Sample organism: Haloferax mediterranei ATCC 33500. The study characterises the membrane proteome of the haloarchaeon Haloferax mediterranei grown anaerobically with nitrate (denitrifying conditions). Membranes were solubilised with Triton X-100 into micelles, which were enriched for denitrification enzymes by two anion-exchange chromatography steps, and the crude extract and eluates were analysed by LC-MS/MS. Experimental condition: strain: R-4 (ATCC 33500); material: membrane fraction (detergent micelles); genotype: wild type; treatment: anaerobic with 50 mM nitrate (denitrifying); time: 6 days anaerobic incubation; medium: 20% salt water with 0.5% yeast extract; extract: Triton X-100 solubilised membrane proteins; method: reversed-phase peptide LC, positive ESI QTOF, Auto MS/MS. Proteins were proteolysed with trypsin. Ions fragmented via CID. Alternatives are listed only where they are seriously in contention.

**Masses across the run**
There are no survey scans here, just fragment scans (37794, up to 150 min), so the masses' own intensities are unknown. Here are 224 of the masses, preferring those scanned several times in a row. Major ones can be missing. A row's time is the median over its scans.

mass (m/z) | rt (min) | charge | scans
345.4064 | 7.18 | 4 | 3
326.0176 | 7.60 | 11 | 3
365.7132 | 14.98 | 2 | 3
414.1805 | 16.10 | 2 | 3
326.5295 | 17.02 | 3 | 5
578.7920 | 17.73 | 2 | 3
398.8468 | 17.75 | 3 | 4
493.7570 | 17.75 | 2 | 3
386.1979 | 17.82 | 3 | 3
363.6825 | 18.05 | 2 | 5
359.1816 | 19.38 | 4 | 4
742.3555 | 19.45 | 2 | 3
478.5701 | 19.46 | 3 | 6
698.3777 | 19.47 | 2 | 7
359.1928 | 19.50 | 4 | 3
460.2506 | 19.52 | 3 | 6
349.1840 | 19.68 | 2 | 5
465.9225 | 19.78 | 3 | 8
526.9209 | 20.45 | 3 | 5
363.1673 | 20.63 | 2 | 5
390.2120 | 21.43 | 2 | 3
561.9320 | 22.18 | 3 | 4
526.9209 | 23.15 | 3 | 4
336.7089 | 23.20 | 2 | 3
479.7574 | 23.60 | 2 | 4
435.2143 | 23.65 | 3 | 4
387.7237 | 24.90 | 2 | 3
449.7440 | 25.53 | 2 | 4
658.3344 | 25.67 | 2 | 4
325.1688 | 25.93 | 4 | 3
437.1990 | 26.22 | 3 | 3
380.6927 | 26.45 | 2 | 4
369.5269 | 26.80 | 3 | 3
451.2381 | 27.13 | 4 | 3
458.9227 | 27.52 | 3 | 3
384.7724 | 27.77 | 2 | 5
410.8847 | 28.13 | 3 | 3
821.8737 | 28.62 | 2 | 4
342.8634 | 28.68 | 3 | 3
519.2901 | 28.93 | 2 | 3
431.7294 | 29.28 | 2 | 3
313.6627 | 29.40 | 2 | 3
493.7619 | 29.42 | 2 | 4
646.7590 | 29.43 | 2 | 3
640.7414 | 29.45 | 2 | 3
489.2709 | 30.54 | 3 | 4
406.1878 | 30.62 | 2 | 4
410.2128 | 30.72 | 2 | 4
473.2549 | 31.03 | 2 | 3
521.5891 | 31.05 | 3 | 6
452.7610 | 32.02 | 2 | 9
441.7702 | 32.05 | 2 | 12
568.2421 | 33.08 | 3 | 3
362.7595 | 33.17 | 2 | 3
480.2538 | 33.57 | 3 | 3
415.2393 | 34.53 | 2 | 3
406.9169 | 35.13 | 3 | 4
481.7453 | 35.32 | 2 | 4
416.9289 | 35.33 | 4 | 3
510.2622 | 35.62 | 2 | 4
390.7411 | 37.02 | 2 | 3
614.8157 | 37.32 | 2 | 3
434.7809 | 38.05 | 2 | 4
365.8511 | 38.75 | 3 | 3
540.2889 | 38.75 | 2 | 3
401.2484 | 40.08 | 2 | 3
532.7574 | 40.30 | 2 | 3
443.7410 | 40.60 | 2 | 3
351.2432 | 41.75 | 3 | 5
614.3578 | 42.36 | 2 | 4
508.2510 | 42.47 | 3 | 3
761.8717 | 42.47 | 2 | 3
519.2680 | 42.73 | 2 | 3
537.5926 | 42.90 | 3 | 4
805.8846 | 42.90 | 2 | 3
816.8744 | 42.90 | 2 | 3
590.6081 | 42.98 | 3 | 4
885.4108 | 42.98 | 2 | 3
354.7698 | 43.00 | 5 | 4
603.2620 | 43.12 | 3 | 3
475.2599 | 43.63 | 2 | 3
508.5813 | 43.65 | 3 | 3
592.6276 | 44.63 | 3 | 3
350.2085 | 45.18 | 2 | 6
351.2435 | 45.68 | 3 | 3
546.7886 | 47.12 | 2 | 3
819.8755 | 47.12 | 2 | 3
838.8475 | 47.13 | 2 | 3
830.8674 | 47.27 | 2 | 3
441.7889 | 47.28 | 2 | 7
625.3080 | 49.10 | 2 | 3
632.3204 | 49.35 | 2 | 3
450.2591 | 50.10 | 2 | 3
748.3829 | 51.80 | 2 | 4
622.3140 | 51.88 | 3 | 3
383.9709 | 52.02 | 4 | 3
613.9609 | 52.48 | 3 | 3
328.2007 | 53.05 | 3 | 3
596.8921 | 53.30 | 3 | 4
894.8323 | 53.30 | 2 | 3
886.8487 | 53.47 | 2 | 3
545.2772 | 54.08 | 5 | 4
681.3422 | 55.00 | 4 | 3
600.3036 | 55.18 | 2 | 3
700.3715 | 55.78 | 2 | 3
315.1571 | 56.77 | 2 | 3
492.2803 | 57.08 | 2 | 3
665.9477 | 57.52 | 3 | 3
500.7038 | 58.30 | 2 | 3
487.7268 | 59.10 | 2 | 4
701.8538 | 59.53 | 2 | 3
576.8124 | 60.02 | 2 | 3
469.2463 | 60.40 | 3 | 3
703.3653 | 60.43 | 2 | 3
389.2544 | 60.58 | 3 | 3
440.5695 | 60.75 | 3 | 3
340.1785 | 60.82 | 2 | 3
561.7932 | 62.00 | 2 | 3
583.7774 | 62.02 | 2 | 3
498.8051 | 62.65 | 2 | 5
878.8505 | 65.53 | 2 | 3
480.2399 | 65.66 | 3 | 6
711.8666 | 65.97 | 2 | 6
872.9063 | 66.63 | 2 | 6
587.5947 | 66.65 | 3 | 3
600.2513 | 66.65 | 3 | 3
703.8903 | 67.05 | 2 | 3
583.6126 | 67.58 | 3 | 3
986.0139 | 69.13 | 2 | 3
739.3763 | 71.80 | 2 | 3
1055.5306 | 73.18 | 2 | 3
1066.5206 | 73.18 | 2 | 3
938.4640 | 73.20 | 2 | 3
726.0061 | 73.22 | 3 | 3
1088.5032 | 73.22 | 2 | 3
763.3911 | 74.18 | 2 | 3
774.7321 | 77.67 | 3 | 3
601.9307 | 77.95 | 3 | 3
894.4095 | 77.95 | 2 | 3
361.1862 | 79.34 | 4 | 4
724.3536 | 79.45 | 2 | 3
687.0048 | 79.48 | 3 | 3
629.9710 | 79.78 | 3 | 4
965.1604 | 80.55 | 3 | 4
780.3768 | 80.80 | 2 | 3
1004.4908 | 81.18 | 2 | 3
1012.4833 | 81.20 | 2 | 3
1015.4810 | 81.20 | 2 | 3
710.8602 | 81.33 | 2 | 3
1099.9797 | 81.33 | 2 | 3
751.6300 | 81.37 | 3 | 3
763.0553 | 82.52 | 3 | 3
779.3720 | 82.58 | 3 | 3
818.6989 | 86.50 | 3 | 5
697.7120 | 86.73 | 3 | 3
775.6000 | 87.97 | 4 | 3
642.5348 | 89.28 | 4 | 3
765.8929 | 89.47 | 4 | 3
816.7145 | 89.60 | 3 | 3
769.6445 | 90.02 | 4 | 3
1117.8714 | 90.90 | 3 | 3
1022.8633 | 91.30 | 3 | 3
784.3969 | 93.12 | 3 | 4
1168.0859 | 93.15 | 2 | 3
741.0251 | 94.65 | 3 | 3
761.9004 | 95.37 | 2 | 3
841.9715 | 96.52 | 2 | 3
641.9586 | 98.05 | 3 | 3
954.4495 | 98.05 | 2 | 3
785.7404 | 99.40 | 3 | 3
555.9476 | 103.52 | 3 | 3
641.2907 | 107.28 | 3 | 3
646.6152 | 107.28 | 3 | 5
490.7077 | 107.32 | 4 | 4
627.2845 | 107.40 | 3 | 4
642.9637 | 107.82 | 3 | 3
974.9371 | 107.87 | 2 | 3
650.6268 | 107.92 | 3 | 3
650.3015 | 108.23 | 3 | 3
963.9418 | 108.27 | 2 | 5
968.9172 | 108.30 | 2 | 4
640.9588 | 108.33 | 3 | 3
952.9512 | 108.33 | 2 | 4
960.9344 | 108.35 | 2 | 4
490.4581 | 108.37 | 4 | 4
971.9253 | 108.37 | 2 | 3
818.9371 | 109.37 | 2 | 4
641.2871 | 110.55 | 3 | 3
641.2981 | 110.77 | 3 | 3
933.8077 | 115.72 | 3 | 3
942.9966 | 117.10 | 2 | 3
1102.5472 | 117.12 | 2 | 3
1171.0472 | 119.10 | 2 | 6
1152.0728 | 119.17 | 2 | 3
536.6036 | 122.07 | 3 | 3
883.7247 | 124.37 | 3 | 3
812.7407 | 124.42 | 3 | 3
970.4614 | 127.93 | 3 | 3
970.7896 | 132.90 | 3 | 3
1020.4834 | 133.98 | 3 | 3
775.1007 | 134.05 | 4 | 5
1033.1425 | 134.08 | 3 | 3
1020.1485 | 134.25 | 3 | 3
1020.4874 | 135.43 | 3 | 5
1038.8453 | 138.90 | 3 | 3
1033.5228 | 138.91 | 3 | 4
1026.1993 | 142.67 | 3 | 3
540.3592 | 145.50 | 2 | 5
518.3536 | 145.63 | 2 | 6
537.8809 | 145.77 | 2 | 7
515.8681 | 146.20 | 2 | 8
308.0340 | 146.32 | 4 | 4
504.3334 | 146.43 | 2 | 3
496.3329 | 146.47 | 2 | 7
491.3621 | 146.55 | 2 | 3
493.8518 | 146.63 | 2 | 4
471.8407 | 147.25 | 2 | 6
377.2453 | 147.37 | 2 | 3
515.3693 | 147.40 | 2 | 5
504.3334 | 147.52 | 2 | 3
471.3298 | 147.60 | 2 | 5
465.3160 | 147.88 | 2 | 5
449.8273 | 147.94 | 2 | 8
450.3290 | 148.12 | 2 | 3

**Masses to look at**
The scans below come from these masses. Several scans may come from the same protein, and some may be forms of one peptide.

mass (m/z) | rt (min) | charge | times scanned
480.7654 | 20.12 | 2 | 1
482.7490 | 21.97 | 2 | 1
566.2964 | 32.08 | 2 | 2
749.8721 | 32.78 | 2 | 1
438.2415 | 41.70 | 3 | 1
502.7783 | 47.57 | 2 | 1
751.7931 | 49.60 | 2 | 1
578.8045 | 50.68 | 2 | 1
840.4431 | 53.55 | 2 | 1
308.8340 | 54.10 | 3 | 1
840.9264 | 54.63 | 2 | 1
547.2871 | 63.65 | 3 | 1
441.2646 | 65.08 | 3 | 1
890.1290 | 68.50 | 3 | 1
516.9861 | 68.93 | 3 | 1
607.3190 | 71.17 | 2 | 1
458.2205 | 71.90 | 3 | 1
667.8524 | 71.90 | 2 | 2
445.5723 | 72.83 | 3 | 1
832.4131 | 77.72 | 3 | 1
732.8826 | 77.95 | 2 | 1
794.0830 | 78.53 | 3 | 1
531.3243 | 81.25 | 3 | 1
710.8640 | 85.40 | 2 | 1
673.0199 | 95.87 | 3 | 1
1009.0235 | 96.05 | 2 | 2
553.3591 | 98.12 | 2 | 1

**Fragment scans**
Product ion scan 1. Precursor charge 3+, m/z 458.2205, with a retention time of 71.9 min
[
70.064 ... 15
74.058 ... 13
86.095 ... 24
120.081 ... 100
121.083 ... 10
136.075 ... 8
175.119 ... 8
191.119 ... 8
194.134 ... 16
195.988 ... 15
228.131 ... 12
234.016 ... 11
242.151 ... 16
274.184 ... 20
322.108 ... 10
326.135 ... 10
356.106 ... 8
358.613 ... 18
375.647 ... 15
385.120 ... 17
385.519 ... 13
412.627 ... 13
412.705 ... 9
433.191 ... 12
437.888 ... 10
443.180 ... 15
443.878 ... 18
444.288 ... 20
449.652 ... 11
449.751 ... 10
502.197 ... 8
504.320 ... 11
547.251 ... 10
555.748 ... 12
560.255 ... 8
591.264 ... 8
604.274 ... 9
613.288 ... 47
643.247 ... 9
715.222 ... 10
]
Ions assigned: y1+ +R 175.119, y2+ +V 274.184, y4+ +GI 444.288, y10+++ 385.519, y11++ +A 613.288, b6+ 715.222, a2+ 191.119, T immonium 74.058, L/I immonium 86.095, F immonium 120.081, F immonium M+1 121.083
Putative IDs:
1. FAEVDDITGIVR, carrying a calcium ion in place of two protons (+37.947 Da) at an undetermined site [40%]
2. anything else [60%]
Protein: 3-ketoacyl-ACP reductase (phaB2, I3R9Y8), if the peptide is right

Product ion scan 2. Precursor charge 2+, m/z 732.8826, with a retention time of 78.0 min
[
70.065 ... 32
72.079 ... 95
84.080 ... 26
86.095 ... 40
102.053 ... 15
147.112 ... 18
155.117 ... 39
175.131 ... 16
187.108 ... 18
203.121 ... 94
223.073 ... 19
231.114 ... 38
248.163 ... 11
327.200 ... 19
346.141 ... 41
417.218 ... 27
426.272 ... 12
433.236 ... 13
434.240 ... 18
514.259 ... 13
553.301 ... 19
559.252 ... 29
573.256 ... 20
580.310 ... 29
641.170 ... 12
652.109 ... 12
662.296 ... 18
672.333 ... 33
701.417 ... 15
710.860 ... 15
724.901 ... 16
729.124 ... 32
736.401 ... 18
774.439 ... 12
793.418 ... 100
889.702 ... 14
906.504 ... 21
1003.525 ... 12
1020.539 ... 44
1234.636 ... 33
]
Ions assigned: y1+ +K 147.112, y2+ +T 248.163, y4+ +NA 433.236, y5+ +F 580.310, y7+ +GV 736.401, y8+ +G 793.418, y9+ +L 906.504, y10+ +N 1020.539, y12+ +DV 1234.636, b2+ +VM 231.114, b3+ +D 346.141, b5+ +VN 559.252, b6+ +L 672.333, y10-NH3+ 1003.525, a2+ 203.121, internal VNL 327.200, V immonium 72.079, K-NH3 immonium 84.080, L/I immonium 86.095
Putative IDs:
1. VMDVNLGGVFNATK [99%]
Protein: 3-ketoacyl-ACP reductase (phaB2, I3R9Y8)

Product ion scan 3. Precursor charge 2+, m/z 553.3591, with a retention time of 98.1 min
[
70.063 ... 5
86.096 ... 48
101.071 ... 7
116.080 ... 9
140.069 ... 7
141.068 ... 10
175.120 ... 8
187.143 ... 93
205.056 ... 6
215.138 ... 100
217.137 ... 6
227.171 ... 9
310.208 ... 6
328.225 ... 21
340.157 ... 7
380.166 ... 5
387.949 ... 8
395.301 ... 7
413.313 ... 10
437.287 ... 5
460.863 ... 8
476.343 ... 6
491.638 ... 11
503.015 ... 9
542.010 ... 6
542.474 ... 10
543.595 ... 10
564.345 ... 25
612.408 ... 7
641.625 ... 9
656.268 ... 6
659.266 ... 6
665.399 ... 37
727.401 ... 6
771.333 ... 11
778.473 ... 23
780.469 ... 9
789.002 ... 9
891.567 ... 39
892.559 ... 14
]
Ions assigned: y1+ +R 175.120, y4+ +LLY 564.345, y5+ +T 665.399, y6+ +L 778.473, y7+ +L 891.567, b2+ +TL 215.138, b3+ +L 328.225, y7-H2O++ 437.287, b3-H2O+ 310.208, a2+ 187.143, L/I immonium 86.096
Putative IDs:
1. TLLLTLLYR [90%]
Protein: DNA gyrase subunit B (gyrB, I3R526)

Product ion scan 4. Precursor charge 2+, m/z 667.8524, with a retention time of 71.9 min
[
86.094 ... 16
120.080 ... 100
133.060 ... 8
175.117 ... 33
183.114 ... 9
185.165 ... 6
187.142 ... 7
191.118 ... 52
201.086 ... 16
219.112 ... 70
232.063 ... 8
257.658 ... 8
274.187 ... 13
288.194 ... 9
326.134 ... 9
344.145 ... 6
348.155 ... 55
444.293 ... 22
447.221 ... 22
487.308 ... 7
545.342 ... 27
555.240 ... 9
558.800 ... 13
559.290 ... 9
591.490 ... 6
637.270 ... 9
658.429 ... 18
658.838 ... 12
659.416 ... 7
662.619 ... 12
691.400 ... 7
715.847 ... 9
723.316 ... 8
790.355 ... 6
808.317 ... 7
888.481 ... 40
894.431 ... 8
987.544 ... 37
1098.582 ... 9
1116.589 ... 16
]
Ions assigned: y1+ +R 175.117, y2+ +V 274.187, y4+ +GI 444.293, y5+ +T 545.342, y6+ +I 658.429, y8+ +DD 888.481, y9+ +V 987.544, y10+ +E 1116.589, y10++ 558.800, b2+ +FA 219.112, b3+ +E 348.155, b4+ +V 447.221, b7+ +DDI 790.355, y10-H2O+ 1098.582, a2+ 191.118, prec-H2O++ 658.838, internal AE 201.086, internal EVD-H2O 326.134, internal EVD 344.145, L/I immonium 86.094, F immonium 120.080
Putative IDs:
1. FAEVDDITGIVR [99%]
Protein: 3-ketoacyl-ACP reductase (phaB2, I3R9Y8)

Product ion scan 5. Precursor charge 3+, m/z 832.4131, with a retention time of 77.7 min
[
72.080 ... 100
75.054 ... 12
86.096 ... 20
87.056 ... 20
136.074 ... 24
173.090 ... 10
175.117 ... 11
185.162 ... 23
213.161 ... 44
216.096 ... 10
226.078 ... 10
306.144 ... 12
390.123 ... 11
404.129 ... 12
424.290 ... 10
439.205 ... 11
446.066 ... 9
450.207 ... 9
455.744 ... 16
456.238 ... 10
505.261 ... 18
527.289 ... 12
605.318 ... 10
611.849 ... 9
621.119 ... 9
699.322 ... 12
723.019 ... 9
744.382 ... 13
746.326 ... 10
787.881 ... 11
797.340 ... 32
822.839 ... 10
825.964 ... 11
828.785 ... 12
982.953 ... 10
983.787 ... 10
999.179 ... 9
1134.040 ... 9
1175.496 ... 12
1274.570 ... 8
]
Ions assigned: y1+ +R 175.117, y7+ 797.340, y10+ +TNY 1175.496, y11+ +V 1274.570, b2+ +LV 213.161, y3-NH3+ 450.207, a2+ 185.162, internal TA 173.090, internal TN 216.096, V immonium 72.080, L/I immonium 86.096, N immonium 87.056, Y immonium 136.074
Putative IDs:
1. LVPGQETALNVVVTNYGGDTEYR [60%]
2. anything else [40%]
Protein: Sialidase-1 (HFX_2800, I3R8B4), if the peptide is right

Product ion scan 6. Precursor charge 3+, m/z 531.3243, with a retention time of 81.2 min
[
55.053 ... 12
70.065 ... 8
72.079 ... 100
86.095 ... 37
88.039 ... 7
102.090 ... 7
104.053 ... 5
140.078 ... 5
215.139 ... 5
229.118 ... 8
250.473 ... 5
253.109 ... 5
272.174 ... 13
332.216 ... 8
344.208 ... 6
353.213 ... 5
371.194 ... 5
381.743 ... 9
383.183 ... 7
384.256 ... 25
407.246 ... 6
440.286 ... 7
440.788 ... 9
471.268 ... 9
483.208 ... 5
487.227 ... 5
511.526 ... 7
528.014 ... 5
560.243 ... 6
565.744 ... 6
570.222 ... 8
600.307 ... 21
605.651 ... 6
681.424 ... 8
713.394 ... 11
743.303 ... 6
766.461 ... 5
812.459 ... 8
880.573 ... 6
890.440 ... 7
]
Ions assigned: y2+ +PR 272.174, y4+ +QA 471.268, y5+ +E 600.307, y6+ +I 713.394, y7+ +V 812.459, b3+ +(carb)-VKI 384.256, b6+ +PVT 681.424, b8++ +VV 440.286, b6-H2O++ 332.216, b7-H2O++ 381.743, internal IEQ 371.194, P immonium 70.065, V immonium 72.079, L/I immonium 86.095
Putative IDs:
1. (carb)-VKIPVTVVIEQAPR [65%]
2. VK(carb)IPVTVVIEQAPR [25%]
3. anything else [10%]
Too few site-determining ions to place the modification firmly.
Protein: Sialidase-1 (HFX_2800, I3R8B4)

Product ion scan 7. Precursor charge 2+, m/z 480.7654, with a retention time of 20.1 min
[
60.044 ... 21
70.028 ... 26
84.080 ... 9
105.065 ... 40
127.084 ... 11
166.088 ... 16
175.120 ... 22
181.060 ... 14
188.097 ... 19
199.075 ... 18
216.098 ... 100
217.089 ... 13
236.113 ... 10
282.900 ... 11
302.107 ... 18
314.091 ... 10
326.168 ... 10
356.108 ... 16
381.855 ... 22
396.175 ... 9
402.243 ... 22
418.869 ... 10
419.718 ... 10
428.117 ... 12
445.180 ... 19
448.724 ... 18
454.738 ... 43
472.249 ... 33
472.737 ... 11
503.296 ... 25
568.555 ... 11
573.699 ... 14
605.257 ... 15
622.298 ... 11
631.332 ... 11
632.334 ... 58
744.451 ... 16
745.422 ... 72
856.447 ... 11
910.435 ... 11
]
Ions assigned: y1+ +R 175.120, y3+ +QV 402.243, y4+ +T 503.296, y5+ +E 632.334, y6+ +L 745.422, b2+ +SQ 216.098, y7-NH3+ 856.447, b2-NH3+ 199.075, a1+ 60.044, prec-NH3++ 472.249
Putative IDs:
1. SQLETQVR [90%]
Protein: Sialidase-1 (HFX_2800, I3R8B4)

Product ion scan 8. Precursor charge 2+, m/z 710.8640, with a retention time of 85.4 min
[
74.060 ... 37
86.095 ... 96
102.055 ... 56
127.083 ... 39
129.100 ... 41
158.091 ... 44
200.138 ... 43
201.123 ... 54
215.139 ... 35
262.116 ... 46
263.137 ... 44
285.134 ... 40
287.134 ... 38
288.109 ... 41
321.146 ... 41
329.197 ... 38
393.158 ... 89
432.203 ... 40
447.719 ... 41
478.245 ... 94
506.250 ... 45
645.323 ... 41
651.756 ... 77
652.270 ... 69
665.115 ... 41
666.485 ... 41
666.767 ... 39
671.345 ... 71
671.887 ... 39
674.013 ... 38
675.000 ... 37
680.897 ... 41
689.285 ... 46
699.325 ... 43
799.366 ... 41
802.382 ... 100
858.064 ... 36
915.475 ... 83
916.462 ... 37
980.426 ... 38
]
Ions assigned: y3+ +GPR 329.197, y7+ 671.345, y8+ +M 802.382, y9+ +L 915.475, b3+ +MFN 393.158, b4+ +I 506.250, y1-NH3+ 158.091, a4+ 478.245, L/I immonium 86.095
Putative IDs:
1. MFNILMGDAVGPR [90%]
Protein: DNA gyrase subunit B (gyrB, I3R526)

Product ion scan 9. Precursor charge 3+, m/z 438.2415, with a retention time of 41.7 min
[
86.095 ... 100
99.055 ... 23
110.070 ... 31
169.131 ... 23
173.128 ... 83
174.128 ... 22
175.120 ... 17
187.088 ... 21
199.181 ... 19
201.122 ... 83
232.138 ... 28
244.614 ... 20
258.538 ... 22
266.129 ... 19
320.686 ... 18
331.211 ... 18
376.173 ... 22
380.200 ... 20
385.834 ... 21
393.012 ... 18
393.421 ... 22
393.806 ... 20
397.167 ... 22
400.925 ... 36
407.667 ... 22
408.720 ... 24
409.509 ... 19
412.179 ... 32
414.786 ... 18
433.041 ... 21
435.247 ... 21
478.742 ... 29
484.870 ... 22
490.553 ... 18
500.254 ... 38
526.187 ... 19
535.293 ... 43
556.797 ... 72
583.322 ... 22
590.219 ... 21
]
Ions assigned: none made
Putative IDs: no reliable match

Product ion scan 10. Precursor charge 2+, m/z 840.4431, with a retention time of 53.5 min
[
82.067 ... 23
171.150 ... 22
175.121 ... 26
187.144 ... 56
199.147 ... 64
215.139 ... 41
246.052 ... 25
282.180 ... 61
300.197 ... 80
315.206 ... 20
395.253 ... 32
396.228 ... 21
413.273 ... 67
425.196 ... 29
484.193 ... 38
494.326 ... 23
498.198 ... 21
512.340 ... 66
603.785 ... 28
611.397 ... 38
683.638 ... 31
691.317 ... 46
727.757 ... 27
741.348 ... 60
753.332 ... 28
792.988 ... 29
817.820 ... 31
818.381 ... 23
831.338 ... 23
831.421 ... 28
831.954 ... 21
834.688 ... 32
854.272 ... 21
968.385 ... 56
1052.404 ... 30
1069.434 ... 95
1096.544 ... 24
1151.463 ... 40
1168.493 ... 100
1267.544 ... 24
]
Ions assigned: y1+ +R 175.121, y9+ 1069.434, b2+ +VV 199.147, b3+ +T 300.197, b4+ +L 413.273, b5+ +V 512.340, b3-H2O+ 282.180, b5-H2O+ 494.326, a2+ 171.150, prec-H2O++ 831.421
Putative IDs:
1. VVTLVVTNNGDETYR [90%]
Protein: Sialidase-1 (HFX_2800, I3R8B4)

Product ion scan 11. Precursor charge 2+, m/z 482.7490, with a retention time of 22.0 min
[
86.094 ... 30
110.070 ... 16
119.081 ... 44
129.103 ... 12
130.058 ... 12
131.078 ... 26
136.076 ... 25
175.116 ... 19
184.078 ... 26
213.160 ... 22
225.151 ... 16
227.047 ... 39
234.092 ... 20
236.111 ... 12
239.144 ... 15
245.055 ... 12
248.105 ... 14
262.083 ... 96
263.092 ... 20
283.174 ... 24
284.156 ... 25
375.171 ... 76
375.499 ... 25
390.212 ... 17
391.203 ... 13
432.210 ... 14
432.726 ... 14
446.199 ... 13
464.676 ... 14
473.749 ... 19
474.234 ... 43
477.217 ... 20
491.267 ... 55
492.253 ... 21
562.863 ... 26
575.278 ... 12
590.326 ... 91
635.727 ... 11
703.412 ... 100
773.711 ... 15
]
Ions assigned: y1+ +R 175.116, y4+ +GAS 390.212, y5+ +T 491.267, y6+ +V 590.326, y7+ +L 703.412, b2+ +TC(cam) 262.083, b3+ +L 375.171, b4+ +V 474.234, b5+ +T 575.278, a2+ 234.092, prec-H2O++ 473.749, internal LV 213.160, L/I immonium 86.094
Putative IDs:
1. TC(cam)LVTGASR [99%]
Protein: 3-ketoacyl-ACP reductase (phaB2, I3R9Y8)

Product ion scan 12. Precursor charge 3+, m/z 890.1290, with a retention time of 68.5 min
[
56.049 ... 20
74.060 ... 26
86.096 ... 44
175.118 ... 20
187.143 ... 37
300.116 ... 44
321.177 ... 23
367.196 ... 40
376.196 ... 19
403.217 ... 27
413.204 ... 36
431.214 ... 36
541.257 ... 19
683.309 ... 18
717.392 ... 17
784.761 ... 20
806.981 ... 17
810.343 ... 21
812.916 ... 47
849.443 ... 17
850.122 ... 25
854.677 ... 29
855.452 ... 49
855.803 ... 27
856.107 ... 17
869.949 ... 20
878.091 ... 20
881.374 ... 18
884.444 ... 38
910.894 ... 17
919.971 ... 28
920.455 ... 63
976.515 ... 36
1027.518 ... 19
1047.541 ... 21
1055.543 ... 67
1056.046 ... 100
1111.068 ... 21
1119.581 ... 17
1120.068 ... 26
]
Ions assigned: y1++ +K 74.060, y3+ +SS 321.177, y18++ 919.971, y19++ +I 976.515, y21++ +GT 1055.543, y22++ +Q 1119.581, b4+ 431.214, y4-NH3+ 403.217, y14-H2O++ 717.392, y22-NH3++ 1111.068, b3-H2O+ 300.116, b4-H2O+ 413.204, b5-H2O+ 541.257, b10-H2O+ 1027.518, prec-NH3+++ 884.444, L/I immonium 86.096, y21++ M+1 1056.046
Putative IDs:
1. ESTIQGTITNDGPQTAHDAVLVVSSK [60%]
2. anything else [40%]
Protein: Sialidase-1 (HFX_2800, I3R8B4), if the peptide is right

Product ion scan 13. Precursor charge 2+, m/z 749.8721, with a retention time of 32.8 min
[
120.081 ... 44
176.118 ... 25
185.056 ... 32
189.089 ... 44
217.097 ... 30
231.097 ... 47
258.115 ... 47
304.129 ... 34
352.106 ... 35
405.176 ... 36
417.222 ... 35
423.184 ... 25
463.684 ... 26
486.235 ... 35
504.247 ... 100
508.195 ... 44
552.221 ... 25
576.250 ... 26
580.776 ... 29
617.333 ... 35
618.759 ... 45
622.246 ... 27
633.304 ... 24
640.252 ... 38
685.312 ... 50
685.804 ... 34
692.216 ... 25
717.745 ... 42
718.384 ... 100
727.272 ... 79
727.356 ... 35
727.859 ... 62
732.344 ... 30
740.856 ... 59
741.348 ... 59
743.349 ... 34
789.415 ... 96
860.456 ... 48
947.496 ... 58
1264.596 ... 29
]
Ions assigned: y3+ +NQR 417.222, y4+ +S 504.247, y5+ +L 617.333, y6+ +T 718.384, y7+ +A 789.415, y8+ +A 860.456, y9+ +S 947.496, y12+ +STE 1264.596, b4+ 423.184, b5+ +E 552.221, y4-H2O+ 486.235, y11-NH3++ 580.776, b2-H2O+ 217.097, b3-H2O+ 304.129, b4-H2O+ 405.176, prec-H2O++ 740.856, prec-NH3++ 741.348, internal TE 231.097, F immonium 120.081
Putative IDs:
1. FSSTESAATLSNQR [90%]
Protein: Sialidase-1 (HFX_2800, I3R8B4)

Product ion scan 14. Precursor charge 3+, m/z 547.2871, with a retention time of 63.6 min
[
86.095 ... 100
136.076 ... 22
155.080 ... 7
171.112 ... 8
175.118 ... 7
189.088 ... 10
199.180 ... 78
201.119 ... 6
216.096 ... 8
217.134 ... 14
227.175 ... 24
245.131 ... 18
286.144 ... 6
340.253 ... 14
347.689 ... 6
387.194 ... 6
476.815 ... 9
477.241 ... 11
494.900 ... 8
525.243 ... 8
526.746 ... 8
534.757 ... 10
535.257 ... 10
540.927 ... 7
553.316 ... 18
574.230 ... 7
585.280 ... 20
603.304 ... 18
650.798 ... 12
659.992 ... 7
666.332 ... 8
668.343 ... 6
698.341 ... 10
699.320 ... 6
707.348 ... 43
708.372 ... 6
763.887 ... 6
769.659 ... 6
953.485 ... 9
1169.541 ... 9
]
Ions assigned: y1+ +R 175.118, y5+ 553.316, y6+ +D 668.343, y9+ +ADV 953.485, y9++ 477.241, y10++ +D 534.757, y11+ +T 1169.541, y11++ 585.280, y12++ +M 650.798, y13++ +L 707.348, y14++ +I 763.887, b2+ +II 227.175, b3+ +L 340.253, y13-H2O++ 698.341, a2+ 199.180, internal LM-CO 217.134, internal LM 245.131, L/I immonium 86.095, y10++ M+1 535.257
Putative IDs:
1. IILMTDADVDGAHIR [99%]
Protein: DNA gyrase subunit B (gyrB, I3R526)

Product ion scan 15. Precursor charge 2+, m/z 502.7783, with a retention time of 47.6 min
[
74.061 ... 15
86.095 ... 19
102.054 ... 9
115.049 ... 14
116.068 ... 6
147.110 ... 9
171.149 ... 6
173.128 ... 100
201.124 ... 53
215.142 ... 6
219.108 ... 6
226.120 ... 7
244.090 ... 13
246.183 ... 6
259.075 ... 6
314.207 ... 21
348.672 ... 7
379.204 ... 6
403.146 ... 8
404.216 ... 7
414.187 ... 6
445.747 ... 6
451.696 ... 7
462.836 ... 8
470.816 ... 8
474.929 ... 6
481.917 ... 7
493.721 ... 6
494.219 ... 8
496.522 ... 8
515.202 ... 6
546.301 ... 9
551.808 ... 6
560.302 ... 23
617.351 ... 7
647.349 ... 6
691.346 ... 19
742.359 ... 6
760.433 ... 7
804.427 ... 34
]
Ions assigned: y2+ +VK 246.183, y5+ +NAE 560.302, y6+ +M 691.346, y7+ +L 804.427, b2+ +SL 201.124, b3+ +L 314.207, a2+ 173.128, L/I immonium 86.095, E immonium 102.054
Putative IDs:
1. SLLMNAEVK [95%]
Protein: Sialidase-1 (HFX_2800, I3R8B4)

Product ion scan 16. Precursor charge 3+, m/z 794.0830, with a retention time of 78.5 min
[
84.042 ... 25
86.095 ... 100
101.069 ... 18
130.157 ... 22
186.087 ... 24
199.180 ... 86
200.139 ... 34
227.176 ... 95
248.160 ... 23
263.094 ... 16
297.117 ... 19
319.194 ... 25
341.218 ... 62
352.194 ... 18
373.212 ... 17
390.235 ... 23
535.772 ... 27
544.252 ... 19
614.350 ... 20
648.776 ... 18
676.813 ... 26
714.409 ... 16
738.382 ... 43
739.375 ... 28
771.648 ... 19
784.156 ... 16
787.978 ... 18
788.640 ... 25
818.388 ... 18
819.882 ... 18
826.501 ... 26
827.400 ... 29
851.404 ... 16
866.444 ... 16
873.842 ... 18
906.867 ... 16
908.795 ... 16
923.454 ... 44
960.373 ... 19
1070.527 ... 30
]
Ions assigned: y2+ +TK 248.160, y3+ +A 319.194, y4+ +A 390.235, y7+ +ANY 738.382, y8+ +Q 866.444, y9+ +G 923.454, y10+ +F 1070.527, y10++ 535.772, y16++ 827.400, b2+ +LI 227.176, b3+ +N 341.218, b8+ 826.501, y4-NH3+ 373.212, y13-NH3++ 676.813, y16-H2O++ 818.388, a2+ 199.180, internal GQ 186.087, L/I immonium 86.095
Putative IDs:
1. LINISSVVGQQGNFGQANYAATK [99%]
Protein: 3-ketoacyl-ACP reductase (phaB2, I3R9Y8)

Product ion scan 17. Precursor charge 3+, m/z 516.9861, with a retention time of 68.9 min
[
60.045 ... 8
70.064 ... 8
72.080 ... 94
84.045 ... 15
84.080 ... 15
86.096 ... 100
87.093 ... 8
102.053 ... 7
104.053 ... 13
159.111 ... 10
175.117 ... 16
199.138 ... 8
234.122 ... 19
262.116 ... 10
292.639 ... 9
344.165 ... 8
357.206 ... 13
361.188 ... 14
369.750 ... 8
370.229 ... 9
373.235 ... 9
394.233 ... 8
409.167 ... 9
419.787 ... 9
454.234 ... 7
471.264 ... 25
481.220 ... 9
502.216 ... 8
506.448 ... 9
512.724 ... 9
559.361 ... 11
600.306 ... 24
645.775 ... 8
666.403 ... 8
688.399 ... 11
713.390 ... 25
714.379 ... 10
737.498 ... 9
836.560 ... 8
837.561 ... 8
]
Ions assigned: y1+ +R 175.117, y4+ +QAP 471.264, y5+ +E 600.306, y6+ +I 713.390, y6++ 357.206, b7+ 737.498, b8+ +V 836.560, y4-NH3+ 454.234, P immonium 70.064, V immonium 72.080, E-H2O immonium 84.045, K-NH3 immonium 84.080, L/I immonium 86.096, E immonium 102.053, b8+ M+1 837.561
Putative IDs:
1. VKIPVTVVIEQAPR [90%]
Protein: Sialidase-1 (HFX_2800, I3R8B4)

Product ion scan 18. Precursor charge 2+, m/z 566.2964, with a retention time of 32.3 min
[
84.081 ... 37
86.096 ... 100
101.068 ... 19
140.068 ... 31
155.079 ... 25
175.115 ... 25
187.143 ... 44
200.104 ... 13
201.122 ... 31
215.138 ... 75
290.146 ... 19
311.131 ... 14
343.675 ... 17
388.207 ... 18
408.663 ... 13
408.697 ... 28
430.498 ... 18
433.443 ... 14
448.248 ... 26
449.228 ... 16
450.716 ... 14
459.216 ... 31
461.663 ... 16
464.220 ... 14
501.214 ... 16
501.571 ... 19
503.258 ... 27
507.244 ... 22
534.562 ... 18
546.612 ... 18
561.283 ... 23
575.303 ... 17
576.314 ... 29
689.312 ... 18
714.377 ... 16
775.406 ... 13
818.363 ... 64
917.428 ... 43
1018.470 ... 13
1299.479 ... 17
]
Ions assigned: y1+ +R 175.115, y2+ +D 290.146, y5+ +AAA 503.258, y7+ +DA 689.312, y8+ +E 818.363, y9+ +V 917.428, y9++ 459.216, y10+ +T 1018.470, b2+ +IT 215.138, a2+ 187.143, internal TV 201.122, L/I immonium 86.096
Putative IDs:
1. ITVEDAAAADR [90%]
Protein: DNA gyrase subunit B (gyrB, I3R526)

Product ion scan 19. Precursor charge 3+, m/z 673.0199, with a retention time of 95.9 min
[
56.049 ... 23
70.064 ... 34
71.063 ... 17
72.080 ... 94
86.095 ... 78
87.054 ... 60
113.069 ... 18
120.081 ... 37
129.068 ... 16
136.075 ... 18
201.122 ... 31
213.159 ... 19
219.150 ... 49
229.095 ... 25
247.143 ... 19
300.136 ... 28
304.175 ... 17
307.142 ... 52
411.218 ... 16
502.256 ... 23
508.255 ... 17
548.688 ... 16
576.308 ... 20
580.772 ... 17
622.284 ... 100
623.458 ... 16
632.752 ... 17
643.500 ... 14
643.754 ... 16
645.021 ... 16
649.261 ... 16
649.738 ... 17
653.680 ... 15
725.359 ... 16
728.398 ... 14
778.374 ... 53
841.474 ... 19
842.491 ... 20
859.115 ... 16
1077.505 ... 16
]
Ions assigned: y2+ +C(cam)K 307.142, y5+ +TVD 622.284, y7+ +GV 778.374, y10+ +NNA 1077.505, b2+ +VF 247.143, b7+ 728.398, b8+ +L 841.474, a2+ 219.150, internal VT 201.122, internal VL 213.159, P immonium 70.064, V immonium 72.080, L/I immonium 86.095, N immonium 87.054, F immonium 120.081
Putative IDs:
1. VFGPIDVLVNNAGVTVDC(cam)K [90%]
Protein: 3-ketoacyl-ACP reductase (phaB2, I3R9Y8)

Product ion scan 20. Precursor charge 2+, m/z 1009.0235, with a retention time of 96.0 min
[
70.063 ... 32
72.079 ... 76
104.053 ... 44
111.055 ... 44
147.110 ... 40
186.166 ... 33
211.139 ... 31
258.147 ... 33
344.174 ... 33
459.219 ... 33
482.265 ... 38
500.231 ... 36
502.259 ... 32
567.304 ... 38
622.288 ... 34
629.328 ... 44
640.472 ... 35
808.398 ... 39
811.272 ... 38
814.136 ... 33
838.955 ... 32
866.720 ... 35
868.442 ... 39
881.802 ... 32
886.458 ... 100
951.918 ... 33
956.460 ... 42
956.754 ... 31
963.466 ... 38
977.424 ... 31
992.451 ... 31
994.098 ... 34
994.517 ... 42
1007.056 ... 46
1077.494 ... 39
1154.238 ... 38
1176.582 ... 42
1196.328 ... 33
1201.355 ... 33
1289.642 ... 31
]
Ions assigned: y1+ +K 147.110, y5+ 622.288, y9+ 963.466, y10+ +N 1077.494, y11+ +V 1176.582, y12+ +L 1289.642, b6+ 629.328, internal GVT 258.147, P immonium 70.063, V immonium 72.079
Putative IDs:
1. VFGPIDVLVNNAGVTVDC(cam)K [90%]
Protein: 3-ketoacyl-ACP reductase (phaB2, I3R9Y8)

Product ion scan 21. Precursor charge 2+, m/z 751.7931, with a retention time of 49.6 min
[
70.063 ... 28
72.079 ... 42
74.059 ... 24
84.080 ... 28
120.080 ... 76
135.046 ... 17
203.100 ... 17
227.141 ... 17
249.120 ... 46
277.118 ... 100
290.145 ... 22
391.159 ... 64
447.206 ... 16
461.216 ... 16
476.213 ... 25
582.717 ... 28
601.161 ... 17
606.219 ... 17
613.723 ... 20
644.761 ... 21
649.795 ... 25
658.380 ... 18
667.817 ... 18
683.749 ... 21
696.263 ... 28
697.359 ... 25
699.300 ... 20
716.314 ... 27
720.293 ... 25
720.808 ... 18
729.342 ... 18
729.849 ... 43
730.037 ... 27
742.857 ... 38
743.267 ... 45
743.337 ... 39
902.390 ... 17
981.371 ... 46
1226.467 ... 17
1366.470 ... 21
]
Ions assigned: y2+ +DR 290.145, y5+ +EDW 720.293, y7+ +TC(cam) 981.371, b2+ +FE 277.118, b3+ +N 391.159, b5-NH3+ 606.219, a2+ 249.120, prec-NH3++ 743.267, T immonium 74.059, F immonium 120.080
Putative IDs:
1. FENMTC(cam)EDWDR [99%]
Protein: 3-ketoacyl-ACP reductase (phaB2, I3R9Y8)

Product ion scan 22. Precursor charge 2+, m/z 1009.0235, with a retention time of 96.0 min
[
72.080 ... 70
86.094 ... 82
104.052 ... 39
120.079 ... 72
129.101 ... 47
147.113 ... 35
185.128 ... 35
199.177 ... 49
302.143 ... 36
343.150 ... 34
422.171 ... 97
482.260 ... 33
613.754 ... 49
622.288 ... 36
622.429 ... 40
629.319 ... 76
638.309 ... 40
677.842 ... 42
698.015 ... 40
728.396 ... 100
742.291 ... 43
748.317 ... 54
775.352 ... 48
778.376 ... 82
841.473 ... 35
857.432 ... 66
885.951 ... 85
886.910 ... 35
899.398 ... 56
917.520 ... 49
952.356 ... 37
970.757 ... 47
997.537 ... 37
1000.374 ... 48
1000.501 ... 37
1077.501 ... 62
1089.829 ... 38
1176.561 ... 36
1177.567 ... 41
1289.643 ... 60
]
Same precursor as scan 20 and at about the same time. Shared peaks include that scan's b6+, y1+, y5+, y10+, y11+ and y12+.
Ions assigned: y1+ +K 147.113, y3+ +DC(cam) 422.171, y5+ +TV 622.288, y7+ +GV 778.376, y10+ +NNA 1077.501, y11+ +V 1176.561, y12+ +L 1289.643, y16++ 857.432, y17++ +G 885.951, b6+ 629.319, b7+ +V 728.396, b8+ +L 841.473, y1-H2O+ 129.101, prec-NH3++ 1000.501, V immonium 72.080, L/I immonium 86.094, F immonium 120.079, y11+ M+1 1177.567
Putative IDs:
1. VFGPIDVLVNNAGVTVDC(cam)K [99%]
Protein: 3-ketoacyl-ACP reductase (phaB2, I3R9Y8)

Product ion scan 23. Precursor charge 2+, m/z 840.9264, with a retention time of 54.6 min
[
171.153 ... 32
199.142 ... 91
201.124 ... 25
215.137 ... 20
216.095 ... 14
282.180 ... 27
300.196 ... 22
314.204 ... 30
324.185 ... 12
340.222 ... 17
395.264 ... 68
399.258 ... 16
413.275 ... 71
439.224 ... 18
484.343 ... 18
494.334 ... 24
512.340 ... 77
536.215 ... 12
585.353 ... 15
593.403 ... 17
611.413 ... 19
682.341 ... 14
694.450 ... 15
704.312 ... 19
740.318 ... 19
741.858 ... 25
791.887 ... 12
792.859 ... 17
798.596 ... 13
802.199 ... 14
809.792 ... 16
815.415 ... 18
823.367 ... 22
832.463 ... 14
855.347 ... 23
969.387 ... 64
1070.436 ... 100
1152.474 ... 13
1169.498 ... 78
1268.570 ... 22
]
Against scan 10, this peptide measures about 0.97 Da heavier. Recurring here: that scan's b2+, b3+, b4+ and b5+.
Ions assigned: y3+ +TYR 439.224, y6+ +GDE 740.318, y7+ +N(deam) 855.347, y8+ +N 969.387, y9+ +T 1070.436, y10+ +V 1169.498, y11+ +V 1268.570, y13++ +TL 741.858, b2+ +VV 199.142, b3+ +T 300.196, b4+ +L 413.275, b5+ +V 512.340, b6+ +V 611.413, y10-NH3+ 1152.474, y12-H2O++ 682.341, b3-H2O+ 282.180, b4-H2O+ 395.264, b5-H2O+ 494.334, b6-H2O+ 593.403, b7-H2O+ 694.450, internal VT 201.124, internal TL 215.137, internal VTL 314.204
Putative IDs:
1. VVTLVVTNN(deam)GDETYR [98%]
Protein: Sialidase-1 (HFX_2800, I3R8B4)

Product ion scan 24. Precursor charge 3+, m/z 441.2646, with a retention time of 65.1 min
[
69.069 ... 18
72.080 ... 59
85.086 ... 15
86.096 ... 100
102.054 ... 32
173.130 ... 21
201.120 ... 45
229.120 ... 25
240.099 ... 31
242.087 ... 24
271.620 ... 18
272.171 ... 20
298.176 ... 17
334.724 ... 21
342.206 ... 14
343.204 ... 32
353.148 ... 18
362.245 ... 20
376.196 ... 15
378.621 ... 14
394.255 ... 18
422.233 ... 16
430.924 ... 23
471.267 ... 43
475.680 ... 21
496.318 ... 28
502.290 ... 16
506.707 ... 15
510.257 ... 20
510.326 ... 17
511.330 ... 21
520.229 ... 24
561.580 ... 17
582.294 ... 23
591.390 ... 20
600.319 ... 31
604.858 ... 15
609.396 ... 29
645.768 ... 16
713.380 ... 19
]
Against scan 17, this peptide measures about 227.16 Da lighter. Shared peaks include that scan's y4+, y5+ and y6+. Shifted by that mass: that scan's b7+ to 510.326 (b5+ here), b8+ to 609.396 (b6+ here).
Ions assigned: y2+ +PR 272.171, y3+ +A 343.204, y4+ +Q 471.267, y5+ +E 600.319, y6+ +I 713.380, y11++ 604.858, b5+ 510.326, b6+ +V 609.396, y5-H2O+ 582.294, b6-H2O+ 591.390, internal PVT 298.176, V immonium 72.080, L/I immonium 86.096, E immonium 102.054
Putative IDs:
1. IPVTVVIEQAPR [99%]
Protein: Sialidase-1 (HFX_2800, I3R8B4)

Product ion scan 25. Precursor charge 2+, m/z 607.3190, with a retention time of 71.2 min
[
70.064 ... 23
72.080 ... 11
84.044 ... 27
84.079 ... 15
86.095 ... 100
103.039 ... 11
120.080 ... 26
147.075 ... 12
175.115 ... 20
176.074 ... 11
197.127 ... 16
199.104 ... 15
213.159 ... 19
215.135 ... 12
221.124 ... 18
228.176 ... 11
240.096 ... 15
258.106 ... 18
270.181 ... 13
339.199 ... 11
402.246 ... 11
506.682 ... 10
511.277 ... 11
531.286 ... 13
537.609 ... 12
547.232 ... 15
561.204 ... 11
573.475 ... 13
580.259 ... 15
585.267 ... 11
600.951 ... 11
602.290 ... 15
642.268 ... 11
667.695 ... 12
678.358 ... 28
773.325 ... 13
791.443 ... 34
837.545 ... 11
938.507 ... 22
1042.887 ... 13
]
Ions assigned: y4+ 402.246, y5+ +E 531.286, y6+ +F 678.358, y7+ +L 791.443, y8+ +F 938.507, y9-H2O++ 511.277, b3-H2O+ 258.106, a2+ 147.075, E-H2O immonium 84.044, L/I immonium 86.095, F immonium 120.080
Putative IDs:
1. SSTFLFEGGIR [95%]
Protein: DNA gyrase subunit B (gyrB, I3R526)

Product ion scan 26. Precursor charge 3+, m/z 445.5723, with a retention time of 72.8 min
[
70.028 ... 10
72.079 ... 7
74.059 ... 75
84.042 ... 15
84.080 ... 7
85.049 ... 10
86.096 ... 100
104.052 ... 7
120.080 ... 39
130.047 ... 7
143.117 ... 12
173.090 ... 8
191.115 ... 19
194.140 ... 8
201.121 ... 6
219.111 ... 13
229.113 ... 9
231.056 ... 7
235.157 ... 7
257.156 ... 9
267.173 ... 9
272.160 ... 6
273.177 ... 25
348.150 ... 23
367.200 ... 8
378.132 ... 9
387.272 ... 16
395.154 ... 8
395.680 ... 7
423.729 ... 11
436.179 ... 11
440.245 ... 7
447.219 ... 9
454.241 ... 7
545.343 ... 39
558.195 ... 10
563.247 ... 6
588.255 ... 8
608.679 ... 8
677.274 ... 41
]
Same neutral mass as scan 4, in a different charge state. Recurring here: that scan's b2+, b3+, b4+ and y5+.
Ions assigned: y3+ +IVR 387.272, y3++ 194.140, y5+ +TG 545.343, y5++ 273.177, b2+ +FA 219.111, b3+ +E 348.150, b4+ +V 447.219, b6+ +DD 677.274, y2-NH3+ 257.156, a2+ 191.115, internal ITG 272.160, V immonium 72.079, T immonium 74.059, L/I immonium 86.096, F immonium 120.080
Putative IDs:
1. FAEVDDITGIVR [99%]
Protein: 3-ketoacyl-ACP reductase (phaB2, I3R9Y8)

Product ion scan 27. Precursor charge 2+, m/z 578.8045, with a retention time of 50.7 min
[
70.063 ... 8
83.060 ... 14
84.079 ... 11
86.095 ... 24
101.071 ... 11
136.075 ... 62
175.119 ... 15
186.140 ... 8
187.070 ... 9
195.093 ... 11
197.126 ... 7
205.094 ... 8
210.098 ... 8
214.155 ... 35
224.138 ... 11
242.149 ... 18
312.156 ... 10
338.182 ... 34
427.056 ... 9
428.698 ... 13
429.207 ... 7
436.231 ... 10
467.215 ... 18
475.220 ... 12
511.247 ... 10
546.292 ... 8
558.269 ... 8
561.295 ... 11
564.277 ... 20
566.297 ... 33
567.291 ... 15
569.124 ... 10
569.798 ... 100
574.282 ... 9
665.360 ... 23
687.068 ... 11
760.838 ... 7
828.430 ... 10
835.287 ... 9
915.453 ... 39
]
Ions assigned: y1+ +R 175.119, y2+ +Y 338.182, y4+ +VE 566.297, y5+ +V 665.360, y6+ +Y 828.430, y7+ +S 915.453, b2+ +QL 242.149, b2-H2O+ 224.138, b3-NH3+ 312.156, b4-NH3+ 475.220, b5-NH3+ 574.282, a1+ 101.071, a2+ 214.155, prec-H2O++ 569.798, L/I immonium 86.095, Y immonium 136.075
Putative IDs:
1. QLSYVVEYR [99%]
Protein: Sialidase-1 (HFX_2800, I3R8B4)

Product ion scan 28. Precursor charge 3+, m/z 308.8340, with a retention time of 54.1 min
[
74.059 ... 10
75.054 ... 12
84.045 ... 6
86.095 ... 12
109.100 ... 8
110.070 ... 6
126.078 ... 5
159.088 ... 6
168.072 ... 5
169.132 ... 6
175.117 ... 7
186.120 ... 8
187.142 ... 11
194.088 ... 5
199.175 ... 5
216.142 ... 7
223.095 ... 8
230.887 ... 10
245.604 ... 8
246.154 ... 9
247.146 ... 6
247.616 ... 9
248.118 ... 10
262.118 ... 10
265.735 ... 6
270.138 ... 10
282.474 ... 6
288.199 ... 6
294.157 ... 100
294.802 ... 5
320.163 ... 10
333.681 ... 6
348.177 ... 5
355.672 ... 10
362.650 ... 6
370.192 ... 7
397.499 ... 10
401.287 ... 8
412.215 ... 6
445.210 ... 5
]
Ions assigned: y1+ +R 175.117, y2+ +A 246.154, y5++ +LE(ca)L 320.163, y6++ +A 355.672, y7++ +I 412.215, a1+ 74.059, a2+ 187.142, L/I immonium 86.095
Putative IDs:
1. TIALELAR, carrying a calcium ion in place of two protons (+37.947 Da) at an undetermined site [45%]
2. TLALELAR + a calcium ion in place of two protons (+37.947 Da) (site open) [10%]
3. anything else [45%]
Mass alone cannot separate the I and L versions.
Protein: 3-ketoacyl-ACP reductase (phaB2, I3R9Y8), if the peptide is right

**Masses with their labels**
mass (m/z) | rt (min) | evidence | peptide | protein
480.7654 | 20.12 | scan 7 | SQLETQVR | Sialidase-1 (I3R8B4)
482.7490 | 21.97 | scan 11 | TC(cam)LVTGASR | phaB2
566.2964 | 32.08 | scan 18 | ITVEDAAAADR | gyrB
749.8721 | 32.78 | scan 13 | FSSTESAATLSNQR | Sialidase-1 (I3R8B4)
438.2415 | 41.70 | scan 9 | unknown | -
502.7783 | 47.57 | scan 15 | SLLMNAEVK | Sialidase-1 (I3R8B4)
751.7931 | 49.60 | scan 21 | FENMTC(cam)EDWDR | phaB2
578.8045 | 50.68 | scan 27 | QLSYVVEYR | Sialidase-1 (I3R8B4)
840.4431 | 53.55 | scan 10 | VVTLVVTNNGDETYR | Sialidase-1 (I3R8B4)
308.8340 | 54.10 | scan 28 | TIALELAR with a calcium ion in place of two protons (+37.947 Da); the site is not settled (only a guess) | phaB2, if the peptide is right
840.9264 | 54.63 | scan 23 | VVTLVVTNN(deam)GDETYR | Sialidase-1 (I3R8B4)
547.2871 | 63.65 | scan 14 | IILMTDADVDGAHIR | gyrB
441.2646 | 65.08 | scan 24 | IPVTVVIEQAPR | Sialidase-1 (I3R8B4)
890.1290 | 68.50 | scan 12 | ESTIQGTITNDGPQTAHDAVLVVSSK (uncertain) | Sialidase-1 (I3R8B4), if the peptide is right
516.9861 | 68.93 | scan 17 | VKIPVTVVIEQAPR | Sialidase-1 (I3R8B4)
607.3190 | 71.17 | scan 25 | SSTFLFEGGIR | gyrB
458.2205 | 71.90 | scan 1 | FAEVDDITGIVR with a calcium ion in place of two protons (+37.947 Da); the site is not settled (only a guess) | phaB2, if the peptide is right
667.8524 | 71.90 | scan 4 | FAEVDDITGIVR | phaB2
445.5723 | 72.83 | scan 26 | FAEVDDITGIVR | phaB2
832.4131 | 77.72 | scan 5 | LVPGQETALNVVVTNYGGDTEYR (uncertain) | Sialidase-1 (I3R8B4), if the peptide is right
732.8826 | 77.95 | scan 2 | VMDVNLGGVFNATK | phaB2
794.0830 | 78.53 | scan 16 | LINISSVVGQQGNFGQANYAATK | phaB2
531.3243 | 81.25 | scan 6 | (carb)-VKIPVTVVIEQAPR (site uncertain) | Sialidase-1 (I3R8B4)
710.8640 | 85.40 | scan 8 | MFNILMGDAVGPR | gyrB
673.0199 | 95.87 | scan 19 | VFGPIDVLVNNAGVTVDC(cam)K | phaB2
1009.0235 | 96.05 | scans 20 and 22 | VFGPIDVLVNNAGVTVDC(cam)K | phaB2
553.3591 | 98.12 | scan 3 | TLLLTLLYR | gyrB

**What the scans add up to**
- Scans 2, 4, 11, 16, 19, 20, 21, 22 and 26: 6 peptides of 3-ketoacyl-ACP reductase (phaB2, I3R9Y8). These scans cover residues 8-16, 81-124, 138-160 and 214-225 of its 248 residues. Scans 1 and 28 may belong here too.
- Scans 3, 8, 14, 18 and 25: 5 peptides of DNA gyrase subunit B (gyrB, I3R526). These scans cover residues 217-227, 497-520 and 600-623 of its 639 residues.
- Scans 6, 7, 10, 13, 15, 17, 23, 24 and 27: 7 peptides of Sialidase-1 (HFX_2800, I3R8B4). These scans cover residues 64-77, 79-86, 165-178, 372-380, 391-399 and 421-435 of its 541 residues. Scans 5 and 12 may belong here too.